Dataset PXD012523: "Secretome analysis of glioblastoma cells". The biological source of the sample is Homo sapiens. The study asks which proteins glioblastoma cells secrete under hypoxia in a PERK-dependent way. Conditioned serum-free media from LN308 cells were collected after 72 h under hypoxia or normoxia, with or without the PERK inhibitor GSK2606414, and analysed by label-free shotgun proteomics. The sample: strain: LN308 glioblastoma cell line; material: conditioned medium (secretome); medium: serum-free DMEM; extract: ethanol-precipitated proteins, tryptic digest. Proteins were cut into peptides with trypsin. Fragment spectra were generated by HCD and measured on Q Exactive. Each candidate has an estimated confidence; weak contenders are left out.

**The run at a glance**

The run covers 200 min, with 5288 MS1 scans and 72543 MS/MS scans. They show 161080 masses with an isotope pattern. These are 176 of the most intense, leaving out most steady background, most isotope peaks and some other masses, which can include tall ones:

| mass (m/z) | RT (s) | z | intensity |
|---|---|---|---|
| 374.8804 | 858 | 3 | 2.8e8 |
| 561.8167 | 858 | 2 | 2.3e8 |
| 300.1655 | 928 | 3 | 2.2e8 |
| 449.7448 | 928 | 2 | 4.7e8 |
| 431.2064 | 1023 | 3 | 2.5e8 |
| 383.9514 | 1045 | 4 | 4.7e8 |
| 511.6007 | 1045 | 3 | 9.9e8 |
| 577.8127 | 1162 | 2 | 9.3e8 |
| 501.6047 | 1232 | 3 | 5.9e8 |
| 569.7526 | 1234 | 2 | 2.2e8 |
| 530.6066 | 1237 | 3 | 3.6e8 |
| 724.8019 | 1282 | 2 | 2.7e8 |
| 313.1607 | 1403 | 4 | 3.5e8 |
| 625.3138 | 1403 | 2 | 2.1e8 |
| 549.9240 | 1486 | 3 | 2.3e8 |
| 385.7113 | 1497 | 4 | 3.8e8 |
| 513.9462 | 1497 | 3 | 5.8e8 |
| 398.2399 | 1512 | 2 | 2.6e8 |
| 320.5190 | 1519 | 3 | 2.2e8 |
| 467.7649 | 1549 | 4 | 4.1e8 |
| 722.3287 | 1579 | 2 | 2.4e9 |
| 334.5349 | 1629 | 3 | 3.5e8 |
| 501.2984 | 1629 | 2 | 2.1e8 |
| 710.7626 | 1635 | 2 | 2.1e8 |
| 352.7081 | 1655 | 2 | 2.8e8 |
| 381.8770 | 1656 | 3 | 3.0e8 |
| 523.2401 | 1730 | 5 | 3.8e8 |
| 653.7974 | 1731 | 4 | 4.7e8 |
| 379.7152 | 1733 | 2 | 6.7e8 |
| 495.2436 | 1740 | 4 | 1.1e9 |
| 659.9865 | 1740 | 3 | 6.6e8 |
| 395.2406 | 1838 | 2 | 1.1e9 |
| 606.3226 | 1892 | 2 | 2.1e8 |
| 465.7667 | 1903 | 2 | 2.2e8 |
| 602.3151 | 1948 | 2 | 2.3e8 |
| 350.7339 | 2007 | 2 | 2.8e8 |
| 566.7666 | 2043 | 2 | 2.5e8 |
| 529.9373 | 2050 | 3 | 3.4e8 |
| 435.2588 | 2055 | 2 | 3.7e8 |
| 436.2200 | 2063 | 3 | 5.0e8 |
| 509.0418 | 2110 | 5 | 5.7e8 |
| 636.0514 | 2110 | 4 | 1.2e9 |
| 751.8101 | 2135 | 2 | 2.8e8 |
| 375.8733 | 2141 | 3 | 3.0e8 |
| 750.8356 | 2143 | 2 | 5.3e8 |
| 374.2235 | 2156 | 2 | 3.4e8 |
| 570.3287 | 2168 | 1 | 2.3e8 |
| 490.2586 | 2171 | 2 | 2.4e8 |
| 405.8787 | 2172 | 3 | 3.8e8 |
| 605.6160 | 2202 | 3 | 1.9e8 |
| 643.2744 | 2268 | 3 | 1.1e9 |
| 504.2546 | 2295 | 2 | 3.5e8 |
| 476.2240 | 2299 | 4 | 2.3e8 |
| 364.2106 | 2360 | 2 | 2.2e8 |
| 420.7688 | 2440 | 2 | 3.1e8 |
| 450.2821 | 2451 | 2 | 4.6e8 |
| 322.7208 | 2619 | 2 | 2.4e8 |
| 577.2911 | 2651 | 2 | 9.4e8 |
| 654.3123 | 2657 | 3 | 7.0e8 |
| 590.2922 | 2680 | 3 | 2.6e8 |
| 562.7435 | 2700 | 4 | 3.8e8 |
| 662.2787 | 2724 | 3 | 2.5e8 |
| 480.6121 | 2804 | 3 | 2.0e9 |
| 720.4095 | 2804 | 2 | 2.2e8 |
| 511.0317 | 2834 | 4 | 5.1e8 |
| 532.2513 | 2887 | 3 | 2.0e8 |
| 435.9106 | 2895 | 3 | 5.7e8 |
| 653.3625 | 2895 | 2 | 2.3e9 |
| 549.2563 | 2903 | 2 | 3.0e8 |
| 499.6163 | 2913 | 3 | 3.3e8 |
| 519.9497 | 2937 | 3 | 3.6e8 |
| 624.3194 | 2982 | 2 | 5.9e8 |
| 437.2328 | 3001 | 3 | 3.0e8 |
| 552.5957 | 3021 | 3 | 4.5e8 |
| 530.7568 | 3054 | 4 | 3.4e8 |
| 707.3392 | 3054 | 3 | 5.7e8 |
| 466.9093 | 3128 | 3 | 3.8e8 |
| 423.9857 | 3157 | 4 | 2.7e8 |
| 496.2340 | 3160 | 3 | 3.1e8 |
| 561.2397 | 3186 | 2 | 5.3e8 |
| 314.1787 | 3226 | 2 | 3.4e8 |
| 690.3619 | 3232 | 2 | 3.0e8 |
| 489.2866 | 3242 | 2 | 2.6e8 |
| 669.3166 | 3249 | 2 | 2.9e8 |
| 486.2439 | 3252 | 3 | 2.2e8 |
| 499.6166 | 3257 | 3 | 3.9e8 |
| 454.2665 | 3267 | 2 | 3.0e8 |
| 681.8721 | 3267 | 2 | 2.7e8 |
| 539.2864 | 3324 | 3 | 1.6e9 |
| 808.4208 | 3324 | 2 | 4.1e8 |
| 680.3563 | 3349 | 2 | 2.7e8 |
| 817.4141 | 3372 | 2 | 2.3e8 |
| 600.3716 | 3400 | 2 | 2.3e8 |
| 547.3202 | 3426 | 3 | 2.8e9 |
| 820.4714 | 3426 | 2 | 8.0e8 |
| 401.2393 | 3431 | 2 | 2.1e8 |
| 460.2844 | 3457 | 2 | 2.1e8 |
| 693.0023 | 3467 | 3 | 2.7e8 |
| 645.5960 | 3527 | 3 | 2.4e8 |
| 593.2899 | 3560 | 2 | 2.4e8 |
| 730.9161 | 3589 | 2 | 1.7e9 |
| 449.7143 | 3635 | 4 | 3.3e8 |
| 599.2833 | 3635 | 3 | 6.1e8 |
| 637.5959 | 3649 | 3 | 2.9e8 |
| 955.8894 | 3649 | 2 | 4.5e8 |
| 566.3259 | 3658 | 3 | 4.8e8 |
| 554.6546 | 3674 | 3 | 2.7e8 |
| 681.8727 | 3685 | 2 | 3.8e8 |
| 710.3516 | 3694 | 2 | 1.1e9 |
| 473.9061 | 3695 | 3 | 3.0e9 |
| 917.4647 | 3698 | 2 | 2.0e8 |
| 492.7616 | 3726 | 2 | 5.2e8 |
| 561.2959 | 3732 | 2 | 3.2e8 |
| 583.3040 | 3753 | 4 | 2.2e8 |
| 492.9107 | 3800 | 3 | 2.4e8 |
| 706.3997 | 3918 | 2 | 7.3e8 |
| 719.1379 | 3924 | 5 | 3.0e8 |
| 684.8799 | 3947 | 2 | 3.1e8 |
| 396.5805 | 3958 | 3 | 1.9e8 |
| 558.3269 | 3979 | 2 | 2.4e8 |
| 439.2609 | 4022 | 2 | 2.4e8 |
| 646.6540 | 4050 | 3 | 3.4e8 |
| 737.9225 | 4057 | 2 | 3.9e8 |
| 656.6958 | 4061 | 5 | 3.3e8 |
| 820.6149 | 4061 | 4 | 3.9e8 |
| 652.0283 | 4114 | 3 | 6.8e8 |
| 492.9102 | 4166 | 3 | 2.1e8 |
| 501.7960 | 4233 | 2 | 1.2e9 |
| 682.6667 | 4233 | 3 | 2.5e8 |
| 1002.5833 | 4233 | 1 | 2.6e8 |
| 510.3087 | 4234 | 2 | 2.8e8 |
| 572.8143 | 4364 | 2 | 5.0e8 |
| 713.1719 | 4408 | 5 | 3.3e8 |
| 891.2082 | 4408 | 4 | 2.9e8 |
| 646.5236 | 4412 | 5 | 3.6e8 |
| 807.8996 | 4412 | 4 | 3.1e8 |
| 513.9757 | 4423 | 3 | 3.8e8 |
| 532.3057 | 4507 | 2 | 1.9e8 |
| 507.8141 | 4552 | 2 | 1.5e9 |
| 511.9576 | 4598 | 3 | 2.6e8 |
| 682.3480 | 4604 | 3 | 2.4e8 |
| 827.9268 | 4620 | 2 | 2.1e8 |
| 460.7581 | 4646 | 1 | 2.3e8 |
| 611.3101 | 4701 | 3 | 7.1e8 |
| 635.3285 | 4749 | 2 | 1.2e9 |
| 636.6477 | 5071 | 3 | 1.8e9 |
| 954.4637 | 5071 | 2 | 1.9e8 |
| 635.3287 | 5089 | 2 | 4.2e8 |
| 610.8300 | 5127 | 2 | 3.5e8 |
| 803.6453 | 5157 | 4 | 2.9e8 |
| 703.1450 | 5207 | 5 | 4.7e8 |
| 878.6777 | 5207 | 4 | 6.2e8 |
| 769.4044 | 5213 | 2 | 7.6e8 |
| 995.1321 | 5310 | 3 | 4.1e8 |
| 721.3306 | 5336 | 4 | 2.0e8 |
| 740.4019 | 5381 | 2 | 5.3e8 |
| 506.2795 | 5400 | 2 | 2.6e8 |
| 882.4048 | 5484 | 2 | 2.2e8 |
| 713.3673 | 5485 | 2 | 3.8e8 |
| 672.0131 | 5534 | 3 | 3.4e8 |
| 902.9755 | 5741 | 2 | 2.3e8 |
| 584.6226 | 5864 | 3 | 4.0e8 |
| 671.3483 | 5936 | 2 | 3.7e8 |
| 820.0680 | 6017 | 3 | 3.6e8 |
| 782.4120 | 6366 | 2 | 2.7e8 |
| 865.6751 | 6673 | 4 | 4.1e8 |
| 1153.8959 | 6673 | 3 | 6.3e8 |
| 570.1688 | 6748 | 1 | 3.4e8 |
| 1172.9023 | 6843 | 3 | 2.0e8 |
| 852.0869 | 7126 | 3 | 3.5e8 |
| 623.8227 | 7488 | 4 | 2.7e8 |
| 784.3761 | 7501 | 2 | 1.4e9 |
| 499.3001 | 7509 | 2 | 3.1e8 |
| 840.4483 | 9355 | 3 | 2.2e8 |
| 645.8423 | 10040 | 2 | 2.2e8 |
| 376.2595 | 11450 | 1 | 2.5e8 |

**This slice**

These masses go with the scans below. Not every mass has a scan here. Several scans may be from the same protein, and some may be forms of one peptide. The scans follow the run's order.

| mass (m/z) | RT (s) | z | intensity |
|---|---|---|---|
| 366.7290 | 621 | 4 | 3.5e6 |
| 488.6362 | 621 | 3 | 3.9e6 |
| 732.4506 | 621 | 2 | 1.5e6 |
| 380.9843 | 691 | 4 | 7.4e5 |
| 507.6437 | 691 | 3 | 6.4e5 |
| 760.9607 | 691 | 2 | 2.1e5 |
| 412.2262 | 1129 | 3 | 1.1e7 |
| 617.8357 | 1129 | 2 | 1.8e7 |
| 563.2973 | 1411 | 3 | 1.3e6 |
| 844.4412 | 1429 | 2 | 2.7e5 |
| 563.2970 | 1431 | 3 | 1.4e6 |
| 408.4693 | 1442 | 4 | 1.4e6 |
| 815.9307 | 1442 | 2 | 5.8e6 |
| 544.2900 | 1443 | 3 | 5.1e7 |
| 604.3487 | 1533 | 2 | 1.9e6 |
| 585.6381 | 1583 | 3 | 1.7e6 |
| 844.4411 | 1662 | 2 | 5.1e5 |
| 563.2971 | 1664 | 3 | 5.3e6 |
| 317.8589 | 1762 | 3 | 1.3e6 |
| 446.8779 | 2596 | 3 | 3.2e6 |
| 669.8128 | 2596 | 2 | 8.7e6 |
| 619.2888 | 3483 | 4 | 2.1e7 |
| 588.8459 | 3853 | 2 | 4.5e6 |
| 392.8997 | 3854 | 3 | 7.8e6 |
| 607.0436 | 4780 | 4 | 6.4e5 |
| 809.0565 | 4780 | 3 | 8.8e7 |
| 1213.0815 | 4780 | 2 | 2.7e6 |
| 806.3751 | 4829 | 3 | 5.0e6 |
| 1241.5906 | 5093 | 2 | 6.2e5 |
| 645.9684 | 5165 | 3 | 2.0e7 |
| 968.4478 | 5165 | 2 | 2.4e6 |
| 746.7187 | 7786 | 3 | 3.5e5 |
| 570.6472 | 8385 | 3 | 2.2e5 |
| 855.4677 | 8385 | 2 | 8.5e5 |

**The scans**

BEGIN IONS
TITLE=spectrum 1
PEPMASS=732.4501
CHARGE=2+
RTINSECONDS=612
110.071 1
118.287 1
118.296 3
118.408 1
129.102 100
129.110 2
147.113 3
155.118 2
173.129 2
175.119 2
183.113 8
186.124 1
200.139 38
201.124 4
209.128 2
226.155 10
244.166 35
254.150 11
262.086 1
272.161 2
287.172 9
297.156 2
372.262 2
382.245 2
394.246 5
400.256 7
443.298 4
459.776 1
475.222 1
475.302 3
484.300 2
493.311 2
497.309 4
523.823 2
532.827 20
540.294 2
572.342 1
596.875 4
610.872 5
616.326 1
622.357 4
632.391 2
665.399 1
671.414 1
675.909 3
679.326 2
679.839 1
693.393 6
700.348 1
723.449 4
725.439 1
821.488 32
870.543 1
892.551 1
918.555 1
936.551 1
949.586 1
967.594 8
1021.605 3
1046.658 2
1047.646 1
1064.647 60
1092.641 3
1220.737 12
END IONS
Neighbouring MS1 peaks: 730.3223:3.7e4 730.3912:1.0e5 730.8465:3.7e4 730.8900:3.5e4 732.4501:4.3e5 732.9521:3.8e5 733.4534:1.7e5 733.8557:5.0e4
Peptide call: LSAKPPAKVEAKPK (99%)
Annotated peaks:
y1	147.113
y2	244.166
y3	372.262
y4	443.298
y5	572.342
y6	671.414
y8	870.543
y9	967.594
y9^2	484.300
y10	1064.647
y10^2	532.827
y11^2	596.875
y12^2	632.391
y13^2	675.909
b2	201.124
b3	272.161
b4	400.256
b5	497.309
b7	665.399
b10	1021.605
b11	1092.641
b12	1220.737
b12^2	610.872
y1-H2O	129.102
y2-H2O	226.155
y9-H2O	949.586
y10-H2O^2	523.823
b2-H2O	183.113
b3-H2O	254.150
b4-H2O	382.245
a2	173.129
precursor-H2O^2	723.449
int(AK)	200.139
int(SAK)	287.172
int(AKPP)	394.246
int(PPAKV)	493.311
int(PPAKVE)	622.357

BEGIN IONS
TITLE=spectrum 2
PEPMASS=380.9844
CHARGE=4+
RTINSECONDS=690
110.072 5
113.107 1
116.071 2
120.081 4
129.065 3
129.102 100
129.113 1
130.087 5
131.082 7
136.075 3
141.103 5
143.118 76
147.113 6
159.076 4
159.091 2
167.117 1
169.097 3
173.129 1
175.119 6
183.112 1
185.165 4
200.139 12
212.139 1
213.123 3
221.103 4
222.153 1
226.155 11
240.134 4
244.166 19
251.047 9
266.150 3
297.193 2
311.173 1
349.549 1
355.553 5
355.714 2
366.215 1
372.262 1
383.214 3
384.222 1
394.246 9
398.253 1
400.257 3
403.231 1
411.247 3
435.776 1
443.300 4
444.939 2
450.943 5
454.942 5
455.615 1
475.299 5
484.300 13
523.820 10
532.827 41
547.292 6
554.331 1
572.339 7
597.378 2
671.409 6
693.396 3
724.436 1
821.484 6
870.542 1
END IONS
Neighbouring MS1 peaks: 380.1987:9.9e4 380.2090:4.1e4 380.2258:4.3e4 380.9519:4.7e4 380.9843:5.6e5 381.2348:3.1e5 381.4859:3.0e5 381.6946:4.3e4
Against scan 1, this peptide measures about 57.02 Da heavier. The peaks in common include scan 1's y2, y3, y4, y5, y6, y8, y9^2 and y10^2. Shifted by that mass: scan 1's b5 to 554.331.
Peptide call: [+57.0215]-LSAKPPAKVEAKPK (85%)
Annotated peaks:
y1	147.113
y2	244.166
y3	372.262
y4	443.300
y4^2	222.153
y5	572.339
y6	671.409
y7^2	400.257
y8	870.542
y8^2	435.776
y9^2	484.300
y10^2	532.827
y10^3	355.553
y11^3	398.253
y13^3	450.943
b5	554.331
b9^2	475.299
y1-H2O	129.102
y1-NH3	130.087
y2-H2O	226.155
y10-H2O^2	523.820
b2-H2O	240.134
b3-H2O	311.173
a1	143.118
int(SA-CO)	131.082
int(PA-CO)	141.103
int(SA)	159.076
int(PA)	169.097
int(AK)	200.139
int(PPA)	266.150
int(AKP)	297.193
int(SAKP)	384.222
int(AKPP)	394.246

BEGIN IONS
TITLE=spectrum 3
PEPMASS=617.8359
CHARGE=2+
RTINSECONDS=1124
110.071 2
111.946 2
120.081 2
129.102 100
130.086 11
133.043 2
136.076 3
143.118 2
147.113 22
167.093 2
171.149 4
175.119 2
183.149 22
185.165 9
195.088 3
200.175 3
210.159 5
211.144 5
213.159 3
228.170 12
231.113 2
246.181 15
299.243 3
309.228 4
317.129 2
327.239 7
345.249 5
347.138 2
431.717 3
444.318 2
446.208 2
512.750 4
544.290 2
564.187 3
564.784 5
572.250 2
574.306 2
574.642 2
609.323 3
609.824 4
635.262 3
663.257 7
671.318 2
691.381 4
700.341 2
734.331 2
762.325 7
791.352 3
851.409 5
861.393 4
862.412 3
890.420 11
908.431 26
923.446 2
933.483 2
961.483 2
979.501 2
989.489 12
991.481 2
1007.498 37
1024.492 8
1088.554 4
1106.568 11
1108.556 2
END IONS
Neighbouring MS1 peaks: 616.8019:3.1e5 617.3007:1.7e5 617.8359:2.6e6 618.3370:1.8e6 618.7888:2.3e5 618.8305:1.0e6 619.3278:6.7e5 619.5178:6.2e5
Peptide call: KVVGC[+57.0215]SC[+57.0215]VVVK (99%)
Annotated peaks:
y1	147.113
y2	246.181
y3	345.249
y4	444.318
y6	691.381
y7	851.409
y8	908.431
y9	1007.498
y10	1106.568
b2	228.170
b3	327.239
b5	544.290
b7	791.352
b8	890.420
b9	989.489
b10	1088.554
y1-H2O	129.102
y1-NH3	130.086
y8-NH3^2	446.208
b2-H2O	210.159
b2-NH3	211.144
b3-H2O	309.228
a2	200.175
a3	299.243
precursor-NH3^2	609.323
int(VGC[+57.0215])	317.129
int(SC[+57.0215]V)	347.138
immonium C(cam)	133.043
precursor-NH3^2 13C	609.824

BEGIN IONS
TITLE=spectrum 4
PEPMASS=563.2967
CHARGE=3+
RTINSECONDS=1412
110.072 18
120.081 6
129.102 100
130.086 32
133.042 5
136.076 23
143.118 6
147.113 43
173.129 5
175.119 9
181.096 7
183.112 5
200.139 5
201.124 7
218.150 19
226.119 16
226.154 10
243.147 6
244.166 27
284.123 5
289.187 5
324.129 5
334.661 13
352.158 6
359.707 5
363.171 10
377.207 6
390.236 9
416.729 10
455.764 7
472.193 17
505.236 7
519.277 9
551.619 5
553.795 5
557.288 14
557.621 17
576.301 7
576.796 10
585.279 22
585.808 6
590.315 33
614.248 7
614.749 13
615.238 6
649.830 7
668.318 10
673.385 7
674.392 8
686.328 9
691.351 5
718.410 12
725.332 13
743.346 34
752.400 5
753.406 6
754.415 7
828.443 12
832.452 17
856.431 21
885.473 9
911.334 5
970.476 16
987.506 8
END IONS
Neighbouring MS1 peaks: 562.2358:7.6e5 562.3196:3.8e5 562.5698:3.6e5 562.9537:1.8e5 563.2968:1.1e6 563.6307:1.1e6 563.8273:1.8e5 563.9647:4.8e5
Peptide call: [+57.0215]-HYGGLTGLNKAETAAK (55%); else H[+57.0215]YGGLTGLNKAETAAK (20%)
Annotated peaks for the leading candidate:
y1	147.113
y2	218.150
y3	289.187
y4	390.236
y5	519.277
y6	590.315
y7	718.410
y7^2	359.707
y8	832.452
y8^2	416.729
b4	472.193
b5	585.279
b6	686.328
b7	743.346
b8	856.431
b9	970.476
b12^2	649.830
y1-H2O	129.102
y1-NH3	130.086
y2-H2O	200.139
y2-NH3	201.124
b6-H2O	668.318
b6-H2O^2	334.661
b7-H2O	725.332
b7-H2O^2	363.171
b11-H2O^2	576.301
b11-NH3^2	576.796
b13-H2O^2	691.351
a5	557.288
a8	828.443
precursor-NH3^3	557.621
int(NK)	243.147
immonium H	110.072
immonium Y	136.076

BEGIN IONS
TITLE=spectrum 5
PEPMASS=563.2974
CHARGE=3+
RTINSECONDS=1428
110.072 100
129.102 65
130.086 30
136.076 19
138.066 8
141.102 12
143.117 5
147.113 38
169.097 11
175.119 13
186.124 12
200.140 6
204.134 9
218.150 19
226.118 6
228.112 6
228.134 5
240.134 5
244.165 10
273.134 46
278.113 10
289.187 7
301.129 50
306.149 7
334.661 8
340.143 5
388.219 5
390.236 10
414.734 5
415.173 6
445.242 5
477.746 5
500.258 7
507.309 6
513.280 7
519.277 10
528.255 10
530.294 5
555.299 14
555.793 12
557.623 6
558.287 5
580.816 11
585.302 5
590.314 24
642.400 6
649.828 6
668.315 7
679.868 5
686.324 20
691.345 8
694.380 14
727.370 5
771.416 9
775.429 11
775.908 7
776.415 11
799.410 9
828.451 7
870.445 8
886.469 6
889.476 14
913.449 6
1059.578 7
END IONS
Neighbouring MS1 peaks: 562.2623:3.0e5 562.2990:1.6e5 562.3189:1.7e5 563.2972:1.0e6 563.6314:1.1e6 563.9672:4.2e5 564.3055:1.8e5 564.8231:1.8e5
Peptide call: HYGGLTGLNK[+57.0215]AETAAK (90%)
Annotated peaks:
y1	147.113
y2	218.150
y3	289.187
y4	390.236
y5	519.277
y6	590.314
y7	775.429
y7^2	388.219
y8	889.476
y8^2	445.242
y10	1059.578
y10^2	530.294
y11^2	580.816
y14^2	694.380
y15^2	775.908
b2	301.129
b4	415.173
b5	528.255
b7	686.324
b8	799.410
b9	913.449
b11^2	585.302
b12^2	649.828
y1-H2O	129.102
y1-NH3	130.086
y2-H2O	200.140
b3-H2O	340.143
b6-H2O^2	306.149
b7-H2O	668.315
b7-H2O^2	334.661
b13-H2O^2	691.345
a2	273.134
a5	500.258
a8	771.416
precursor-NH3^3	557.623
int(LN)	228.134
int(YGG)	278.113
immonium H	110.072
immonium Y	136.076
y15^2 13C	776.415

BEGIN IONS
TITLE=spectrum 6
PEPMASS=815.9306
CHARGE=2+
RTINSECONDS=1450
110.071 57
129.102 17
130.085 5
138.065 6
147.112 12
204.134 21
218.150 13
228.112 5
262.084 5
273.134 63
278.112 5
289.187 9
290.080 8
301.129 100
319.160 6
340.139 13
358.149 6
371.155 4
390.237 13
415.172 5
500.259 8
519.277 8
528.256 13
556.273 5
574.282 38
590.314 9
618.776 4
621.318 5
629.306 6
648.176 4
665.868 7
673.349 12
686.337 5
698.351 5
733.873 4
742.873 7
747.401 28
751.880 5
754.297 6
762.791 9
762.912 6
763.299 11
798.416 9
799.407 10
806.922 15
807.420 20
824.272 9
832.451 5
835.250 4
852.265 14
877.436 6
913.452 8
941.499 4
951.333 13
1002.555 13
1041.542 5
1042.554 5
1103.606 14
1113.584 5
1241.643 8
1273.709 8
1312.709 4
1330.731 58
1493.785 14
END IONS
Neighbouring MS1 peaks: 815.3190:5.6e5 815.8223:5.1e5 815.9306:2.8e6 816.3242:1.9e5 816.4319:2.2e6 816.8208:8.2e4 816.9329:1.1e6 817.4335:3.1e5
Against scan 5, the neutral mass is about 57.02 Da lighter. Recurring here: that scan's b8, b9, y1, y2, y3, y4, y5 and y6. Moved by the same mass, divided by the ion's charge: scan 5's b7 to 629.306 (b6 here), b12^2 to 621.318, y8 to 832.451, y10 to 1002.555, y14^2 to 665.868.
Peptide call: HYGGLTGLNKAETAAK (99%)
Annotated peaks:
y1	147.112
y2	218.150
y3	289.187
y4	390.237
y5	519.277
y6	590.314
y8	832.451
y10	1002.555
y11	1103.606
y13	1273.709
y14	1330.731
y14^2	665.868
y15	1493.785
y15^2	747.401
b2	301.129
b3	358.149
b4	415.172
b5	528.256
b6	629.306
b8	799.407
b9	913.452
b10	1041.542
b12^2	621.318
b15^2	742.873
y1-H2O	129.102
y1-NH3	130.085
y14-H2O	1312.709
b3-H2O	340.139
b14-H2O^2	698.351
b15-H2O^2	733.873
a2	273.134
a5	500.259
precursor-H2O^2	806.922
precursor-NH3^2	807.420
int(YGG)	278.112
immonium H	110.071
b10 13C	1042.554

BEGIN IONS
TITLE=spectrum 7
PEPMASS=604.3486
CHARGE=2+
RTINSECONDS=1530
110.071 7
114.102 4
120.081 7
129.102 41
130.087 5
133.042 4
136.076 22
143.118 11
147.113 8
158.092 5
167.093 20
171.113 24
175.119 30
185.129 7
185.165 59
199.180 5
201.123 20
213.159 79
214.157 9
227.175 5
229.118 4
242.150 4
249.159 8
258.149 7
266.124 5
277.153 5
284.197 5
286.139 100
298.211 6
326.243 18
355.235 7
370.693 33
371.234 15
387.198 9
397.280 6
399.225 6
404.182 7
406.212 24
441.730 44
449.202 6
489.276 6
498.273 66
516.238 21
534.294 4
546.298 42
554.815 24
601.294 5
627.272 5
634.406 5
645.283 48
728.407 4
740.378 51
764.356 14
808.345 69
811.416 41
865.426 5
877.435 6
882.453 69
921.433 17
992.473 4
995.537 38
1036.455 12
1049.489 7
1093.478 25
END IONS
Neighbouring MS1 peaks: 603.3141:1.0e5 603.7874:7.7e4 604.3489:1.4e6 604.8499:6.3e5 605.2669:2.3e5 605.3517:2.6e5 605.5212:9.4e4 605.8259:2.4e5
Peptide call: VLIAAH[+57.0215]GNSLR (75%)
Annotated peaks:
y1	175.119
y4	489.276
y5	546.298
y6	740.378
y6^2	370.693
y7	811.416
y7^2	406.212
y8	882.453
y8^2	441.730
y9	995.537
y9^2	498.273
y10^2	554.815
b2	213.159
b3	326.243
b4	397.280
y1-NH3	158.092
y8-NH3	865.426
a2	185.165
int(IA)	185.129
int(LI-CO)	199.180
int(SL)	201.123
int(LI)	227.175
int(AH[+57.0215])	266.124
int(LIA)	298.211
immonium H	110.071

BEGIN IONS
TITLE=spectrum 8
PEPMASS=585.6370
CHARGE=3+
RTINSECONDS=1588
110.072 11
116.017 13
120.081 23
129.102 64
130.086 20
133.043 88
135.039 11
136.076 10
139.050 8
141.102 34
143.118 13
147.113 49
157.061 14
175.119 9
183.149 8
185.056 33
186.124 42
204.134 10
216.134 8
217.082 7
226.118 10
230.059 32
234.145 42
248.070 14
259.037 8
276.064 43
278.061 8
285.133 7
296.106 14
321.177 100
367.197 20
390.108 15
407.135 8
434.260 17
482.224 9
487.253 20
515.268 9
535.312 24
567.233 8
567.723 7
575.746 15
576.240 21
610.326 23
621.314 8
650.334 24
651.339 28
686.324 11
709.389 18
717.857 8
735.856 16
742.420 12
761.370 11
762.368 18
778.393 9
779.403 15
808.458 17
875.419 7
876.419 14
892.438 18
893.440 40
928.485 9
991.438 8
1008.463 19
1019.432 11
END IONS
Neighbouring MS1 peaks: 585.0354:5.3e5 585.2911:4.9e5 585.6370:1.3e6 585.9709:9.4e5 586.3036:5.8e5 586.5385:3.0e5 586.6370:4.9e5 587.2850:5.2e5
Peptide call: [+57.0215]-KVVGC[+57.0215]SC[+57.0215]VVVKDYGK (70%); else K[+57.0215]VVGC[+57.0215]SC[+57.0215]VVVKDYGK (15%)
Annotated peaks for the leading candidate:
y1	147.113
y2	204.134
y3	367.197
y4	482.224
y5	610.326
y6	709.389
y7	808.458
y12^2	686.324
y13^2	735.856
b1	186.124
y1-H2O	129.102
y1-NH3	130.086
immonium C(cam)	133.043
immonium Y	136.076

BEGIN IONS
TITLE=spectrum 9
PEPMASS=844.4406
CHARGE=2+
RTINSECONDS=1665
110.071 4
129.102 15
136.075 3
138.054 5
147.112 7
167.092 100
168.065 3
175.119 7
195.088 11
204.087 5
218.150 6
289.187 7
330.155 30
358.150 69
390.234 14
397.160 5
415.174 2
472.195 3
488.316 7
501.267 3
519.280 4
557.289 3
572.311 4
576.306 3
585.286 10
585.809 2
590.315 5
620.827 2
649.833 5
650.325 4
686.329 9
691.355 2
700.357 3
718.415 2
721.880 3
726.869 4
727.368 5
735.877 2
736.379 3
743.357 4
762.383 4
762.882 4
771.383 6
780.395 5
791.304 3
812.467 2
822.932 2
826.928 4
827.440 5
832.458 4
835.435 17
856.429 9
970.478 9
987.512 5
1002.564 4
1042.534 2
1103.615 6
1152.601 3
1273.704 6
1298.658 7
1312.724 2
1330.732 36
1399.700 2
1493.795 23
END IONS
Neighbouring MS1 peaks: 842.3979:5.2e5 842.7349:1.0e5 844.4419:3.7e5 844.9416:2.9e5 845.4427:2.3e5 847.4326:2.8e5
Same neutral mass as scan 5, in a different charge state, but 4 min later. A modification may sit on another residue here, which would move the fragments between the two sites. Shared peaks include that scan's b12^2, y1, y2, y3, y4, y5 and y6.
Peptide call: H[+57.0215]YGGLTGLNKAETAAK (85%); else [+57.0215]-HYGGLTGLNKAETAAK (5%)
Annotated peaks for the leading candidate:
y1	147.112
y2	218.150
y3	289.187
y4	390.234
y5	519.280
y6	590.315
y7	718.415
y8	832.458
y10	1002.564
y11	1103.615
y13	1273.704
y14	1330.732
y15	1493.795
b2	358.150
b3	415.174
b4	472.195
b5	585.286
b6	686.329
b7	743.357
b8	856.429
b9	970.478
b12	1298.658
b12^2	649.833
b13	1399.700
b13^2	700.357
b14^2	735.877
b15^2	771.383
y1-H2O	129.102
y5-H2O	501.267
y6-H2O	572.311
y14-H2O	1312.724
b3-H2O	397.160
b11-NH3	1152.601
b11-H2O^2	576.306
b13-H2O^2	691.355
b14-H2O^2	726.869
b14-NH3^2	727.368
b15-H2O^2	762.383
b15-NH3^2	762.882
a1	167.092
a2	330.155
a5	557.289
precursor-H2O^2	835.435
immonium H	110.071
immonium Y	136.075
b14^2 13C	736.379

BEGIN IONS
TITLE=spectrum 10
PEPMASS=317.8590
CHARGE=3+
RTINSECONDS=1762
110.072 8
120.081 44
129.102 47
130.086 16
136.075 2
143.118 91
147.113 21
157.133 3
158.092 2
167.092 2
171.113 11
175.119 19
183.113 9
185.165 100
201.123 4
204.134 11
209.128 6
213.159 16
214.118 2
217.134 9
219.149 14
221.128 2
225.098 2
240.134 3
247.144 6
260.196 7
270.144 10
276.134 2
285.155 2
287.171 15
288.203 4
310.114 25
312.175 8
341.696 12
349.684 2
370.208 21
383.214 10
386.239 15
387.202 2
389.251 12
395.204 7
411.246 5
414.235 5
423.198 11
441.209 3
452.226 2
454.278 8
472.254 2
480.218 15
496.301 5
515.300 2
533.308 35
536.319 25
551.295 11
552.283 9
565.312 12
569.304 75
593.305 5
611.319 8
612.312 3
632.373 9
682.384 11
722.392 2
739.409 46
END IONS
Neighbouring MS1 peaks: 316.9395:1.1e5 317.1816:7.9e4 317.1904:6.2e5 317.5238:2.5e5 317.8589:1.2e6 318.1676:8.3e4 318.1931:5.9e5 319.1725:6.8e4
Peptide call: VIGIDH[+57.0215]IK (75%)
Annotated peaks:
y1	147.113
y2	260.196
y3	454.278
y4	569.304
y4^2	285.155
y5	682.384
y5^2	341.696
y6	739.409
y6^2	370.208
b2	213.159
y1-H2O	129.102
y1-NH3	130.086
y4-H2O	551.295
a2	185.165
int(IG-CO)	143.118
int(IG)	171.113
int(DH[+57.0215])	310.114
int(IDH[+57.0215])	423.198
int(GIDH[+57.0215])	480.218
immonium H	110.072

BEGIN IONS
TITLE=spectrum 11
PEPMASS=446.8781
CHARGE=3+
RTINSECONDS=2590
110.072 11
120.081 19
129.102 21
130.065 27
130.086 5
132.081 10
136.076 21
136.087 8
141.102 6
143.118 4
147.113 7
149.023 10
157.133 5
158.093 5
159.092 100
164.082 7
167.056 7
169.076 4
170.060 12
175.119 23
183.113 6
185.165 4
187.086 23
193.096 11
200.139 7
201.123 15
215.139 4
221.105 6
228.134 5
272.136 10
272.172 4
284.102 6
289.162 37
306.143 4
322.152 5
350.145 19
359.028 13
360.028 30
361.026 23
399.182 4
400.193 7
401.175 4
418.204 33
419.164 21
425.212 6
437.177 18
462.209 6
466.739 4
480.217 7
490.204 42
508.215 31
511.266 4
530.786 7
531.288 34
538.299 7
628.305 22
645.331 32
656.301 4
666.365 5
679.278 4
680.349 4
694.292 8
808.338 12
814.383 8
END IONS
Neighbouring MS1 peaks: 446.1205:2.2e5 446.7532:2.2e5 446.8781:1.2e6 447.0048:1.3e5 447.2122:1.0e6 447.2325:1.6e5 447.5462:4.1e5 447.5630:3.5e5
Peptide call: [+26.0157]-HGESAWNLENR (90%)
Annotated peaks:
y1	175.119
y2	289.162
y3	418.204
y4	531.288
y5	645.331
b1	164.082
b2	221.105
b3	350.145
b4	437.177
b5	508.215
b6	694.292
b7	808.338
y1-NH3	158.093
y2-NH3	272.136
y3-H2O	400.193
y3-NH3	401.175
y5-NH3	628.305
y6-NH3	814.383
b4-H2O	419.164
b5-H2O	490.204
a1	136.087
a3	322.152
a5	480.217
int(NL-CO)	200.139
int(NL)	228.134
immonium H	110.072
immonium W	159.092

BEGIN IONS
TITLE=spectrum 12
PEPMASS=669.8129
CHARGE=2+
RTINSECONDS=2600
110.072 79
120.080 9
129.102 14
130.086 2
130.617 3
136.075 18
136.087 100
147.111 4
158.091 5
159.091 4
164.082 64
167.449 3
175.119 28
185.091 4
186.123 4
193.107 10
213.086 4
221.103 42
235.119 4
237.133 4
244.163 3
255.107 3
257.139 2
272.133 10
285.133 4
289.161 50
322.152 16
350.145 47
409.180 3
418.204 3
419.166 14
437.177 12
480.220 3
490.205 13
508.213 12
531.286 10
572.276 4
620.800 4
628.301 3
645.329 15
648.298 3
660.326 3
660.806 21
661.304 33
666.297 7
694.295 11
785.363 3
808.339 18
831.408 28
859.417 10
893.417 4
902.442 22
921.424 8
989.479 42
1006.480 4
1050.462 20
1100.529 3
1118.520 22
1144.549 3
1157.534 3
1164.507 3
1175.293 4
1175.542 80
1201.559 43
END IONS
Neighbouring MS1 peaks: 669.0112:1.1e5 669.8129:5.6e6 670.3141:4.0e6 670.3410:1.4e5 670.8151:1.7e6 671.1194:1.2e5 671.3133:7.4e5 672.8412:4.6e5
The same neutral mass as scan 11, at another charge and at about the same time. Shared peaks include scan 11's b5, b6, b7, y1, y2, y3, y4 and y5.
Peptide call: [+26.0157]-HGESAWNLENR (90%)
Annotated peaks:
y1	175.119
y2	289.161
y3	418.204
y4	531.286
y5	645.329
y6	831.408
y7	902.442
y8	989.479
y9	1118.520
y10	1175.542
b1	164.082
b2	221.103
b3	350.145
b4	437.177
b5	508.213
b6	694.295
b7	808.339
b8	921.424
b9	1050.462
b10	1164.507
y1-NH3	158.091
y2-NH3	272.133
y5-NH3	628.301
y10-H2O	1157.534
b4-H2O	419.166
b5-H2O	490.205
a1	136.087
a2	193.107
a3	322.152
a4	409.180
a5	480.220
a6	666.297
precursor-H2O^2	660.806
precursor-NH3^2	661.304
immonium H	110.072
immonium W	159.091

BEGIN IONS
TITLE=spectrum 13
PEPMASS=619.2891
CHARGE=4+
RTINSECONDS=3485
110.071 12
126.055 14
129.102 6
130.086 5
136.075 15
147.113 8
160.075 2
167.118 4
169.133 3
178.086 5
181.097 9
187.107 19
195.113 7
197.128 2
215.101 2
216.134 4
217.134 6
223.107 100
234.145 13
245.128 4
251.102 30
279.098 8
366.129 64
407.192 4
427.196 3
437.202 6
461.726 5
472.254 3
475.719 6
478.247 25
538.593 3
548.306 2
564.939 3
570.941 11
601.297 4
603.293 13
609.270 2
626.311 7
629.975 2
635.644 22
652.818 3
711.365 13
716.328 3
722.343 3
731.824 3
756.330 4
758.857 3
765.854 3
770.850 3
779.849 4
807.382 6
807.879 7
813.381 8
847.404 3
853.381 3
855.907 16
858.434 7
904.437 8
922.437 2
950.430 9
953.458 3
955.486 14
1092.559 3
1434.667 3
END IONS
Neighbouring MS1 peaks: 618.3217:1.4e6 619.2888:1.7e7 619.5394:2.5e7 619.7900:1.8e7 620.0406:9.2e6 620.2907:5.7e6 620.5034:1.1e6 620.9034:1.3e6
Peptide call: SYDVPPPPM[+57.0215]EPDHPFYSNISK (45%); else SYDVPPPPME[+57.0215]PDHPFYSNISK (15%)
Annotated peaks for the leading candidate:
y1	147.113
y2	234.145
y5	548.306
y6	711.365
y7	858.434
y8	955.486
y8^2	478.247
y11^2	652.818
b2	251.102
b3	366.129
y1-H2O	129.102
y1-NH3	130.086
y2-H2O	216.134
a2	223.107
int(PP-CO)	167.118
int(VP-CO)	169.133
int(DV-CO)	187.107
int(PP)	195.113
int(VP)	197.128
int(DV)	215.101
int(PF-CO)	217.134
int(PF)	245.128
int(YD)	279.098
int(PPPM[+57.0215]E)	609.270
immonium H	110.071
immonium Y	136.075

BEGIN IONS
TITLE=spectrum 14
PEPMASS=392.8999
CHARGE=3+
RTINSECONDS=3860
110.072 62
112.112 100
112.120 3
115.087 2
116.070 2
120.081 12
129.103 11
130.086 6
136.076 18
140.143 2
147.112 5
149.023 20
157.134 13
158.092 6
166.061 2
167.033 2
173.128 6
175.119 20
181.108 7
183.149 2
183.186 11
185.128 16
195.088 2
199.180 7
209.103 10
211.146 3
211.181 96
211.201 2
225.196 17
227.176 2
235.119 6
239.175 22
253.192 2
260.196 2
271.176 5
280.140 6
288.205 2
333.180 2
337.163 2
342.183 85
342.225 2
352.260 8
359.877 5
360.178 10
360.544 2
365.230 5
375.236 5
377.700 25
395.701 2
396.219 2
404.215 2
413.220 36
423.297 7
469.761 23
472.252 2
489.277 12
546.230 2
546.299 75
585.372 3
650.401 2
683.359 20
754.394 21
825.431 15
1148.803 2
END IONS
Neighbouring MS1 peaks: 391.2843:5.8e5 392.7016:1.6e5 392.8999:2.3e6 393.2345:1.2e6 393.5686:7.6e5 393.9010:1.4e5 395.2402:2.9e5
Peptide call: [+26.0157]-VLIAAHGNSLR (85%)
Annotated peaks:
y1	175.119
y2	288.205
y3	375.236
y4	489.277
y5	546.299
y6	683.359
y6^2	342.183
y7	754.394
y7^2	377.700
y8	825.431
y8^2	413.220
y9^2	469.761
b2	239.175
b3	352.260
b4	423.297
y1-NH3	158.092
y2-NH3	271.176
y4-NH3	472.252
y6-H2O^2	333.180
y8-H2O^2	404.215
a2	211.181
int(IA-CO)	157.134
int(AH-CO)	181.108
int(IA)	185.128
int(HG)	195.088
int(LI-CO)	199.180
int(AH)	209.103
int(LI)	227.176
int(AAH)	280.140
int(AAHG)	337.163
immonium H	110.072

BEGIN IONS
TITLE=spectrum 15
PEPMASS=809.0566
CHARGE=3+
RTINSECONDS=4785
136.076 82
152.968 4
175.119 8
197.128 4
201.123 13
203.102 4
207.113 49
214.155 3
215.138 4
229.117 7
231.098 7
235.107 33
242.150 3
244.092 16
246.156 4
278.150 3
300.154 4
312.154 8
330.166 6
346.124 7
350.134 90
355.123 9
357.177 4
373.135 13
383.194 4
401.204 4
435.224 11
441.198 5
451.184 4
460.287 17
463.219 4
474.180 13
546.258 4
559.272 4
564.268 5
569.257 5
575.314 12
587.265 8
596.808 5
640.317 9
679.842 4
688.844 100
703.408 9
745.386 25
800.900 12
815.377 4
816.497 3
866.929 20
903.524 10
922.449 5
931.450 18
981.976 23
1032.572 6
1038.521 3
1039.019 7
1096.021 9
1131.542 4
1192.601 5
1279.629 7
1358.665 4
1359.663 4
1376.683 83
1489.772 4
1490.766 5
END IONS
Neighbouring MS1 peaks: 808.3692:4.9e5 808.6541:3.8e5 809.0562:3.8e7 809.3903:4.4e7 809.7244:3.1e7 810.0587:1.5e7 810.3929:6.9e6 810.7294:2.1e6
Peptide call: YADLTEDQLPSC[+57.0215]ESLKDTIAR (99%)
Annotated peaks:
y1	175.119
y2	246.156
y4	460.287
y5	575.314
y6	703.408
y7	816.497
y8	903.524
y9	1032.572
y10	1192.601
y10^2	596.808
y11	1279.629
y11^2	640.317
y12	1376.683
y12^2	688.844
y13	1489.772
y13^2	745.386
y15^2	866.929
y16^2	931.450
y17^2	981.976
y18^2	1038.521
y19^2	1096.021
y20^2	1131.542
b2	235.107
b3	350.134
b4	463.219
b5	564.268
y12-H2O	1358.665
y12-NH3	1359.663
y12-H2O^2	679.842
y14-NH3^2	800.900
y16-H2O^2	922.449
b5-H2O	546.258
a2	207.113
a4	435.224
int(LT-H2O)	197.128
int(SL)	201.123
int(TE-CO)	203.102
int(QL-CO)	214.155
int(LT)	215.138
int(DL)	229.117
int(TE)	231.098
int(QL)	242.150
int(DQ)	244.092
int(ADL)	300.154
int(DLT-H2O)	312.154
int(DLT)	330.166
int(TED)	346.124
int(EDQ-H2O)	355.123
int(DQL)	357.177
int(EDQ)	373.135
int(ADLT)	401.204
int(TEDQ)	474.180
immonium Y	136.076
y18^2 13C	1039.019
y13 13C	1490.766

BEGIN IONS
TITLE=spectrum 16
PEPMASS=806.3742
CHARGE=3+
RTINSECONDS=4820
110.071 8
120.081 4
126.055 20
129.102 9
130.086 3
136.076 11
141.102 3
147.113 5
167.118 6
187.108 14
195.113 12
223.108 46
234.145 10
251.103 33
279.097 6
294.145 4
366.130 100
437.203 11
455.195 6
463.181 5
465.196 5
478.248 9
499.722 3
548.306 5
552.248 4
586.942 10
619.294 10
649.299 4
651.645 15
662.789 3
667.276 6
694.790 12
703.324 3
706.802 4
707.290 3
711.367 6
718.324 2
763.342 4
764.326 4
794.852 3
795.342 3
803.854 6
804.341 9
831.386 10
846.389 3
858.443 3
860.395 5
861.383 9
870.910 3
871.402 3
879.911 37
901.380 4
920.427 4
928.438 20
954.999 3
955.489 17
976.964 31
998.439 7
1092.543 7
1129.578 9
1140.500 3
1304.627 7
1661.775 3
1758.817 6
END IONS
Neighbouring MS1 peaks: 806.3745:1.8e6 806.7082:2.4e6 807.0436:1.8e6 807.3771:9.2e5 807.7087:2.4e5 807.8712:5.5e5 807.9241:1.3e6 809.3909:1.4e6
Peptide call: SYDVPPPPMEPDHPFYSNISK (99%)
Annotated peaks:
y1	147.113
y2	234.145
y5	548.306
y6	711.367
y7	858.443
y8	955.489
y8^2	478.248
y9	1092.543
y11	1304.627
y14	1661.775
y14^2	831.386
y15	1758.817
y15^2	879.911
y16^2	928.438
y17^2	976.964
b2	251.103
b3	366.130
b4	465.196
y1-H2O	129.102
y1-NH3	130.086
y15-H2O^2	870.910
y15-NH3^2	871.402
a2	223.108
a4	437.203
int(PP-CO)	167.118
int(PP)	195.113
int(YD)	279.097
int(PPME)	455.195
int(PPPME)	552.248
int(PPPPME)	649.299
int(PPMEPD)	667.276
immonium H	110.071
immonium F	120.081
immonium Y	136.076

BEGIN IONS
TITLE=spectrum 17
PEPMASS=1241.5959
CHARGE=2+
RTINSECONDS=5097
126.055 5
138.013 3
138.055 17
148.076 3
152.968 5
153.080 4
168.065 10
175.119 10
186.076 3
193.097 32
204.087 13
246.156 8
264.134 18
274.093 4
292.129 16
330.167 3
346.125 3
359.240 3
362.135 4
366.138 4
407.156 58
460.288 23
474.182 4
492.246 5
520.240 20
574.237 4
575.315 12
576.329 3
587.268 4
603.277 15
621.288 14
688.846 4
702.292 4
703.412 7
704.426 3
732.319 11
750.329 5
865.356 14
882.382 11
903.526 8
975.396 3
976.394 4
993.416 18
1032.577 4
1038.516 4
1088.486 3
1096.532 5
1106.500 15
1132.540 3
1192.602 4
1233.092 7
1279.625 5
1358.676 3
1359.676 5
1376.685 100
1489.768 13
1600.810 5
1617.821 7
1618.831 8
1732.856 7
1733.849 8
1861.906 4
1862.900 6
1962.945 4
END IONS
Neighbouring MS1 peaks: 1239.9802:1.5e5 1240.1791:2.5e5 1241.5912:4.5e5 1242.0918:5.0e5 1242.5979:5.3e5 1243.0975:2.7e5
Against scan 15, this peptide measures about 57.03 Da heavier. The peaks in common include that scan's y8, y9, y10, y11, y12, y12^2, y13 and y18^2. Moved by the same mass: scan 15's b2 to 292.129, b3 to 407.156, b4 to 520.240, b5 to 621.288.
Peptide call: [+57.0215]-YADLTEDQLPSC[+57.0215]ESLKDTIAR (70%)
Annotated peaks:
y1	175.119
y2	246.156
y3	359.240
y4	460.288
y5	575.315
y6	703.412
y8	903.526
y9	1032.577
y10	1192.602
y11	1279.625
y12	1376.685
y12^2	688.846
y13	1489.768
y14	1617.821
y15	1732.856
y16	1861.906
y17	1962.945
y18^2	1038.516
b2	292.129
b3	407.156
b4	520.240
b5	621.288
b6	750.329
b7	865.356
b8	993.416
b9	1106.500
y12-H2O	1358.676
y14-NH3	1600.810
b5-H2O	603.277
b6-H2O	732.319
b8-H2O	975.396
b8-NH3	976.394
b9-H2O	1088.486
a1	193.097
a2	264.134
a4	492.246
int(DLT)	330.167
int(TED)	346.125
int(TEDQ)	474.182
y12-H2O 13C	1359.676
y14 13C	1618.831
y15 13C	1733.849
y16 13C	1862.900

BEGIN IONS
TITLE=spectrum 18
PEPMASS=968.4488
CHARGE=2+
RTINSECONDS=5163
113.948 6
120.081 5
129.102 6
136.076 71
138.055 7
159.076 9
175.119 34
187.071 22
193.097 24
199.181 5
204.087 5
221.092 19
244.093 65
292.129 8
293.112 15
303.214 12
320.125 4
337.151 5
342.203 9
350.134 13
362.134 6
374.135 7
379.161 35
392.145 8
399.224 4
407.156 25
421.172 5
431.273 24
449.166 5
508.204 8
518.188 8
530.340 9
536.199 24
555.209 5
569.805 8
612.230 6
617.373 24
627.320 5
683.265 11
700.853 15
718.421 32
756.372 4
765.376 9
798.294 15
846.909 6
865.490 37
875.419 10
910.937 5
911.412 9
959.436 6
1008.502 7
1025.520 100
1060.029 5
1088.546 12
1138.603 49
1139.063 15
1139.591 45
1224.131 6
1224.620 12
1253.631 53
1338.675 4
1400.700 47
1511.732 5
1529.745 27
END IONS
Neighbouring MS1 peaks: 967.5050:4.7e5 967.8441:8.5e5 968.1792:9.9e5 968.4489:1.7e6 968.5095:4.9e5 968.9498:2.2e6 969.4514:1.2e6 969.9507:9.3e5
Peptide call: DAGYEFDIC[+57.0215]FTSVQKR (99%)
Annotated peaks:
y1	175.119
y2	303.214
y3	431.273
y4	530.340
y5	617.373
y6	718.421
y7	865.490
y8	1025.520
y9	1138.603
y9^2	569.805
y10	1253.631
y10^2	627.320
y11	1400.700
y11^2	700.853
y12	1529.745
y12^2	765.376
y13^2	846.909
y14^2	875.419
y15^2	910.937
b2	187.071
b3	244.093
b4	407.156
b5	536.199
b6	683.265
b7	798.294
y8-NH3	1008.502
y12-H2O	1511.732
y12-H2O^2	756.372
b5-H2O	518.188
a2	159.076
a4	379.161
a5	508.204
precursor-H2O^2	959.436
int(GY-CO)	193.097
int(GY)	221.092
int(AGY)	292.129
int(YE)	293.112
int(GYE)	350.134
int(EFD-H2O)	374.135
int(EFD)	392.145
int(AGYE)	421.172
int(YEFD)	555.209
immonium F	120.081
immonium Y	136.076

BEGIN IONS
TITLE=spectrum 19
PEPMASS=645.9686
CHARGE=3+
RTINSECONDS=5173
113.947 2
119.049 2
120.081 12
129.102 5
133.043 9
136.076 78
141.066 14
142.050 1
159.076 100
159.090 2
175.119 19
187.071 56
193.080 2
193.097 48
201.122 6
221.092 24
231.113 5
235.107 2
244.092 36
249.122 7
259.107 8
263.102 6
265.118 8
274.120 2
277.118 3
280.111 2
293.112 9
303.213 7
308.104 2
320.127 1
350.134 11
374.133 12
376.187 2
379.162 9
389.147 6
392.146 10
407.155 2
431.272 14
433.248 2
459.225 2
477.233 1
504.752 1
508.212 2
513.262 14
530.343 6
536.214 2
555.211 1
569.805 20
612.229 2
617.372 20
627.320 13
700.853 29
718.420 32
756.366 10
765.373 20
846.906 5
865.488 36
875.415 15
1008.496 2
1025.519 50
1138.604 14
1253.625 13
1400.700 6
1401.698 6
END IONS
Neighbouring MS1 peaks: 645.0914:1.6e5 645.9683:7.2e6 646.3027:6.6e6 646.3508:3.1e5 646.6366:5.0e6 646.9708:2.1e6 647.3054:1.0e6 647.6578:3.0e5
The same neutral mass as scan 18, in a different charge state and at about the same time. Shared peaks include that scan's y9^2, y10, y10^2, y11, y11^2, y12^2, y13^2 and y14^2.
Peptide call: DAGYEFDIC[+57.0215]FTSVQKR (99%)
Annotated peaks:
y1	175.119
y2	303.213
y3	431.272
y4	530.343
y5	617.372
y6	718.420
y7	865.488
y7^2	433.248
y8	1025.519
y8^2	513.262
y9	1138.604
y9^2	569.805
y10	1253.625
y10^2	627.320
y11	1400.700
y11^2	700.853
y12^2	765.373
y13^2	846.906
y14^2	875.415
b2	187.071
b3	244.092
b4	407.155
y8-NH3	1008.496
y8-NH3^2	504.752
y12-H2O^2	756.366
b4-H2O	389.147
a2	159.076
a4	379.162
int(GY-CO)	193.097
int(GY)	221.092
int(FT-H2O)	231.113
int(FD-CO)	235.107
int(FT)	249.122
int(EF-H2O)	259.107
int(FD)	263.102
int(YE-CO)	265.118
int(IC[+57.0215])	274.120
int(EF)	277.118
int(C[+57.0215]F-CO)	280.111
int(YE)	293.112
int(C[+57.0215]F)	308.104
int(GYE)	350.134
int(EFD-H2O)	374.133
int(FDI)	376.187
int(EFD)	392.146
int(FDIC[+57.0215])	536.214
int(YEFD)	555.211
immonium F	120.081
immonium C(cam)	133.043
immonium Y	136.076
y11 13C	1401.698

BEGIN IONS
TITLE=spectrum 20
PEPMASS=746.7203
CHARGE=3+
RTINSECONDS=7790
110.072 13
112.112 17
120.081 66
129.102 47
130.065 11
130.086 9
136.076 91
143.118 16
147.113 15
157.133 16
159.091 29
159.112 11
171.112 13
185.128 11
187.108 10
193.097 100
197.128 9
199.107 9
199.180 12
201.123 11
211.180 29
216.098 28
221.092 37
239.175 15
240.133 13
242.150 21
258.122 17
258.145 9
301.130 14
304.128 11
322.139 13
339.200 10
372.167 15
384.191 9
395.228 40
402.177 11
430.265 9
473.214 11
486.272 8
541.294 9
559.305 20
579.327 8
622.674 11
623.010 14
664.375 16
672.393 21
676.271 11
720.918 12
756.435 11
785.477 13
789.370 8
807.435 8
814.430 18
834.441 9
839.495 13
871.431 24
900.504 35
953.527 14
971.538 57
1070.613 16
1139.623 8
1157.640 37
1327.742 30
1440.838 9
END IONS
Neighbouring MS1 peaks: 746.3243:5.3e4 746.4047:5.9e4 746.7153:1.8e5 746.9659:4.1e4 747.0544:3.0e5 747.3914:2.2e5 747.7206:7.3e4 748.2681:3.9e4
Peptide call: not identified

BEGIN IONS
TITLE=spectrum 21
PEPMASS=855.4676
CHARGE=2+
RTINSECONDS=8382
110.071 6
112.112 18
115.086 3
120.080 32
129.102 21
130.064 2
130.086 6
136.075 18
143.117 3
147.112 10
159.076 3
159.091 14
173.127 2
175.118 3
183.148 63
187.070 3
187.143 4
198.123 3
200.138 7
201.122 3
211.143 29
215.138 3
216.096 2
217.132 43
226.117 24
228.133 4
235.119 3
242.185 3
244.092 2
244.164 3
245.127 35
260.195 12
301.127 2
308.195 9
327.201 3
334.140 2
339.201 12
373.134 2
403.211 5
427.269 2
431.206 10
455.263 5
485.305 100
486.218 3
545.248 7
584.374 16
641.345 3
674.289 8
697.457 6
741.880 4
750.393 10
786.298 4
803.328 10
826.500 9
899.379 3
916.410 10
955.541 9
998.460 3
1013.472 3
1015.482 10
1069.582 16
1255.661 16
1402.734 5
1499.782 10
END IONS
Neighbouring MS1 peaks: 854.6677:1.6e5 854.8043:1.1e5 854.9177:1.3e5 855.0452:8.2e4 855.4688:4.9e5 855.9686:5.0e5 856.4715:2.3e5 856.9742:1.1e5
Peptide call: [+26.0157]-ALPFWNEEIVPQIK (85%)
Annotated peaks:
y1	147.112
y2	260.195
y4	485.305
y5	584.374
y6	697.457
y7	826.500
y8	955.541
y9	1069.582
y10	1255.661
y11	1402.734
y12	1499.782
y12^2	750.393
b2	211.143
b3	308.195
b4	455.263
b5	641.345
b8	1013.472
y1-H2O	129.102
y1-NH3	130.086
y2-H2O	242.185
y12-NH3^2	741.880
a2	183.148
a4	427.269
int(PQ-CO)	198.123
int(NE-CO)	216.096
int(PF-CO)	217.132
int(PQ)	226.117
int(NE)	244.092
int(PF)	245.127
int(WN)	301.127
int(PQI)	339.201
int(NEE)	373.134
int(PFW)	431.206
int(NEEI)	486.218
int(PFWN)	545.248
int(PFWNE)	674.289
int(PFWNEE)	803.328
immonium F	120.080
immonium W	159.091

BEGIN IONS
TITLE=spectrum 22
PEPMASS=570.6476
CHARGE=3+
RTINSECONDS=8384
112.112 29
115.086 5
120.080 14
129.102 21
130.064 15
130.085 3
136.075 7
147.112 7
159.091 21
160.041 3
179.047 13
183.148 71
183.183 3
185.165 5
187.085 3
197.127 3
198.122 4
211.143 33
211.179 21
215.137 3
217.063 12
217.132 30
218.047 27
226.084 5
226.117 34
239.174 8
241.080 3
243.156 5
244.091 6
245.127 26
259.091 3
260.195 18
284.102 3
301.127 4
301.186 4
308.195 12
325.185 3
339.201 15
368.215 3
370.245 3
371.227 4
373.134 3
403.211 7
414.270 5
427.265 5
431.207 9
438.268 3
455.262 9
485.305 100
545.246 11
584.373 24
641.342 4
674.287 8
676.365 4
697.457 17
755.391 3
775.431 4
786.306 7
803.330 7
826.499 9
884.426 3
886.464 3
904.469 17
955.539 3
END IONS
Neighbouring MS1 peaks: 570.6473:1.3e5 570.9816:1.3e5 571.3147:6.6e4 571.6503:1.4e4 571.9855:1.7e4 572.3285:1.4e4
The same neutral mass as scan 21, at another charge and at about the same time. Shared peaks include scan 21's b5, y1, y2, y4, y5, y6, y7 and y8.
Peptide call: [+26.0157]-ALPFWNEEIVPQIK (85%)
Annotated peaks:
y1	147.112
y2	260.195
y4	485.305
y4^2	243.156
y5	584.373
y6	697.457
y7	826.499
y8	955.539
b2	211.143
b3	308.195
b4	455.262
b5	641.342
b6	755.391
b7	884.426
y1-H2O	129.102
y1-NH3	130.085
y3-H2O	370.245
y3-NH3	371.227
a2	183.148
a4	427.265
int(VP)	197.127
int(PQ-CO)	198.122
int(PF-CO)	217.132
int(PQ)	226.117
int(EE-H2O)	241.080
int(NE)	244.091
int(PF)	245.127
int(EE)	259.091
int(WN)	301.127
int(VPQ)	325.185
int(PQI)	339.201
int(NEE)	373.134
int(PFW)	431.207
int(IVPQ)	438.268
int(PFWN)	545.246
int(PFWNE)	674.287
int(PFWNEE)	803.330
immonium F	120.080
immonium W	159.091

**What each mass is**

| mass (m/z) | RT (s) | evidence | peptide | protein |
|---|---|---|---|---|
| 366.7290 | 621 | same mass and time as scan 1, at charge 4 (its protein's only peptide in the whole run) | LSAKPPAKVEAKPK | HMGN1 (rests on one peptide) |
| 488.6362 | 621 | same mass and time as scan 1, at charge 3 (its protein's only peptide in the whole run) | LSAKPPAKVEAKPK | HMGN1 (rests on one peptide) |
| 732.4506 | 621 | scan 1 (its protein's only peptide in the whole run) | LSAKPPAKVEAKPK | HMGN1 (rests on one peptide) |
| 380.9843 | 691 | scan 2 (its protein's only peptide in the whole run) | [+57.0215]-LSAKPPAKVEAKPK | HMGN1 (rests on one peptide) |
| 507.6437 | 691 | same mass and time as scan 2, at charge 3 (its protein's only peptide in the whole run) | [+57.0215]-LSAKPPAKVEAKPK | HMGN1 (rests on one peptide) |
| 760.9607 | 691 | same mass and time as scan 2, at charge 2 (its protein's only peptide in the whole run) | [+57.0215]-LSAKPPAKVEAKPK | HMGN1 (rests on one peptide) |
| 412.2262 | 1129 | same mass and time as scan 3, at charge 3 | KVVGC[+57.0215]SC[+57.0215]VVVK | RPS12 |
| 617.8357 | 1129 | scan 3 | KVVGC[+57.0215]SC[+57.0215]VVVK | RPS12 |
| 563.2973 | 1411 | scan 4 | [+57.0215]-HYGGLTGLNKAETAAK (uncertain) | PGAM1 (or a close relative), if the peptide is right |
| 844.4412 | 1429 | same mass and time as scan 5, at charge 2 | HYGGLTGLNK[+57.0215]AETAAK | PGAM1 (or a close relative) |
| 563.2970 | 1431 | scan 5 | HYGGLTGLNK[+57.0215]AETAAK | PGAM1 (or a close relative) |
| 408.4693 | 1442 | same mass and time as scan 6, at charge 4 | HYGGLTGLNKAETAAK | PGAM1 (or a close relative) |
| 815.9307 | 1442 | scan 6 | HYGGLTGLNKAETAAK | PGAM1 (or a close relative) |
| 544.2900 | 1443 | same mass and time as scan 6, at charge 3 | HYGGLTGLNKAETAAK | PGAM1 (or a close relative) |
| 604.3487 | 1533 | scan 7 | VLIAAH[+57.0215]GNSLR (uncertain) | PGAM1 (or a close relative), if the peptide is right |
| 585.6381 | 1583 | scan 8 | [+57.0215]-KVVGC[+57.0215]SC[+57.0215]VVVKDYGK (site uncertain) | RPS12 |
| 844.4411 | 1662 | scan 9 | H[+57.0215]YGGLTGLNKAETAAK (site uncertain) | PGAM1 (or a close relative) |
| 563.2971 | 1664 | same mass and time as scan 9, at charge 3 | H[+57.0215]YGGLTGLNKAETAAK (site uncertain) | PGAM1 (or a close relative) |
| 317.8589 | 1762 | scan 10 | VIGIDH[+57.0215]IK (uncertain) | PCMT1, if the peptide is right |
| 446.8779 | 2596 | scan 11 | [+26.0157]-HGESAWNLENR | PGAM1 |
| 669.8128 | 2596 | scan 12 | [+26.0157]-HGESAWNLENR | PGAM1 |
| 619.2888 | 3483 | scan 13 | SYDVPPPPM[+57.0215]EPDHPFYSNISK (only a guess) | PGAM1 (or a close relative), if the peptide is right |
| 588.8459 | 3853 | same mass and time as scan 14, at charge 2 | [+26.0157]-VLIAAHGNSLR | PGAM1 (or a close relative) |
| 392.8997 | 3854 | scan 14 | [+26.0157]-VLIAAHGNSLR | PGAM1 (or a close relative) |
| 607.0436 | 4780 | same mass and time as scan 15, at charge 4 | YADLTEDQLPSC[+57.0215]ESLKDTIAR | PGAM1 |
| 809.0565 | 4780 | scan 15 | YADLTEDQLPSC[+57.0215]ESLKDTIAR | PGAM1 |
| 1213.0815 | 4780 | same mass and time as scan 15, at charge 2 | YADLTEDQLPSC[+57.0215]ESLKDTIAR | PGAM1 |
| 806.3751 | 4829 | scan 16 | SYDVPPPPMEPDHPFYSNISK | PGAM1 (or a close relative) |
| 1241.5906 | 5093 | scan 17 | [+57.0215]-YADLTEDQLPSC[+57.0215]ESLKDTIAR (uncertain) | PGAM1, if the peptide is right |
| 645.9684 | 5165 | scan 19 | DAGYEFDIC[+57.0215]FTSVQKR | PGAM1 |
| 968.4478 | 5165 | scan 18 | DAGYEFDIC[+57.0215]FTSVQKR | PGAM1 |
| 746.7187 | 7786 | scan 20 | unlabelled | - |
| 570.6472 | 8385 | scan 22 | [+26.0157]-ALPFWNEEIVPQIK | PGAM1 (or a close relative) |
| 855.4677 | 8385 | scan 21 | [+26.0157]-ALPFWNEEIVPQIK | PGAM1 (or a close relative) |

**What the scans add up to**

- Scans 3 and 8: 2 peptides of Small ribosomal subunit protein eS12 (RPS12, P25398). These scans cover residues 102-116 of its 132 residues.
- Scans 5, 6, 9, 11, 12, 14, 15, 16, 18, 19, 21 and 22: 7 peptides of Phosphoglycerate mutase 1 (PGAM1, P18669). These scans cover residues 11-21, 47-62, 91-106, 118-138, 142-176 and 181-191 of its 254 residues. 4 of the peptides could also come from a close relative. Scans 4, 7, 13 and 17 may belong here too.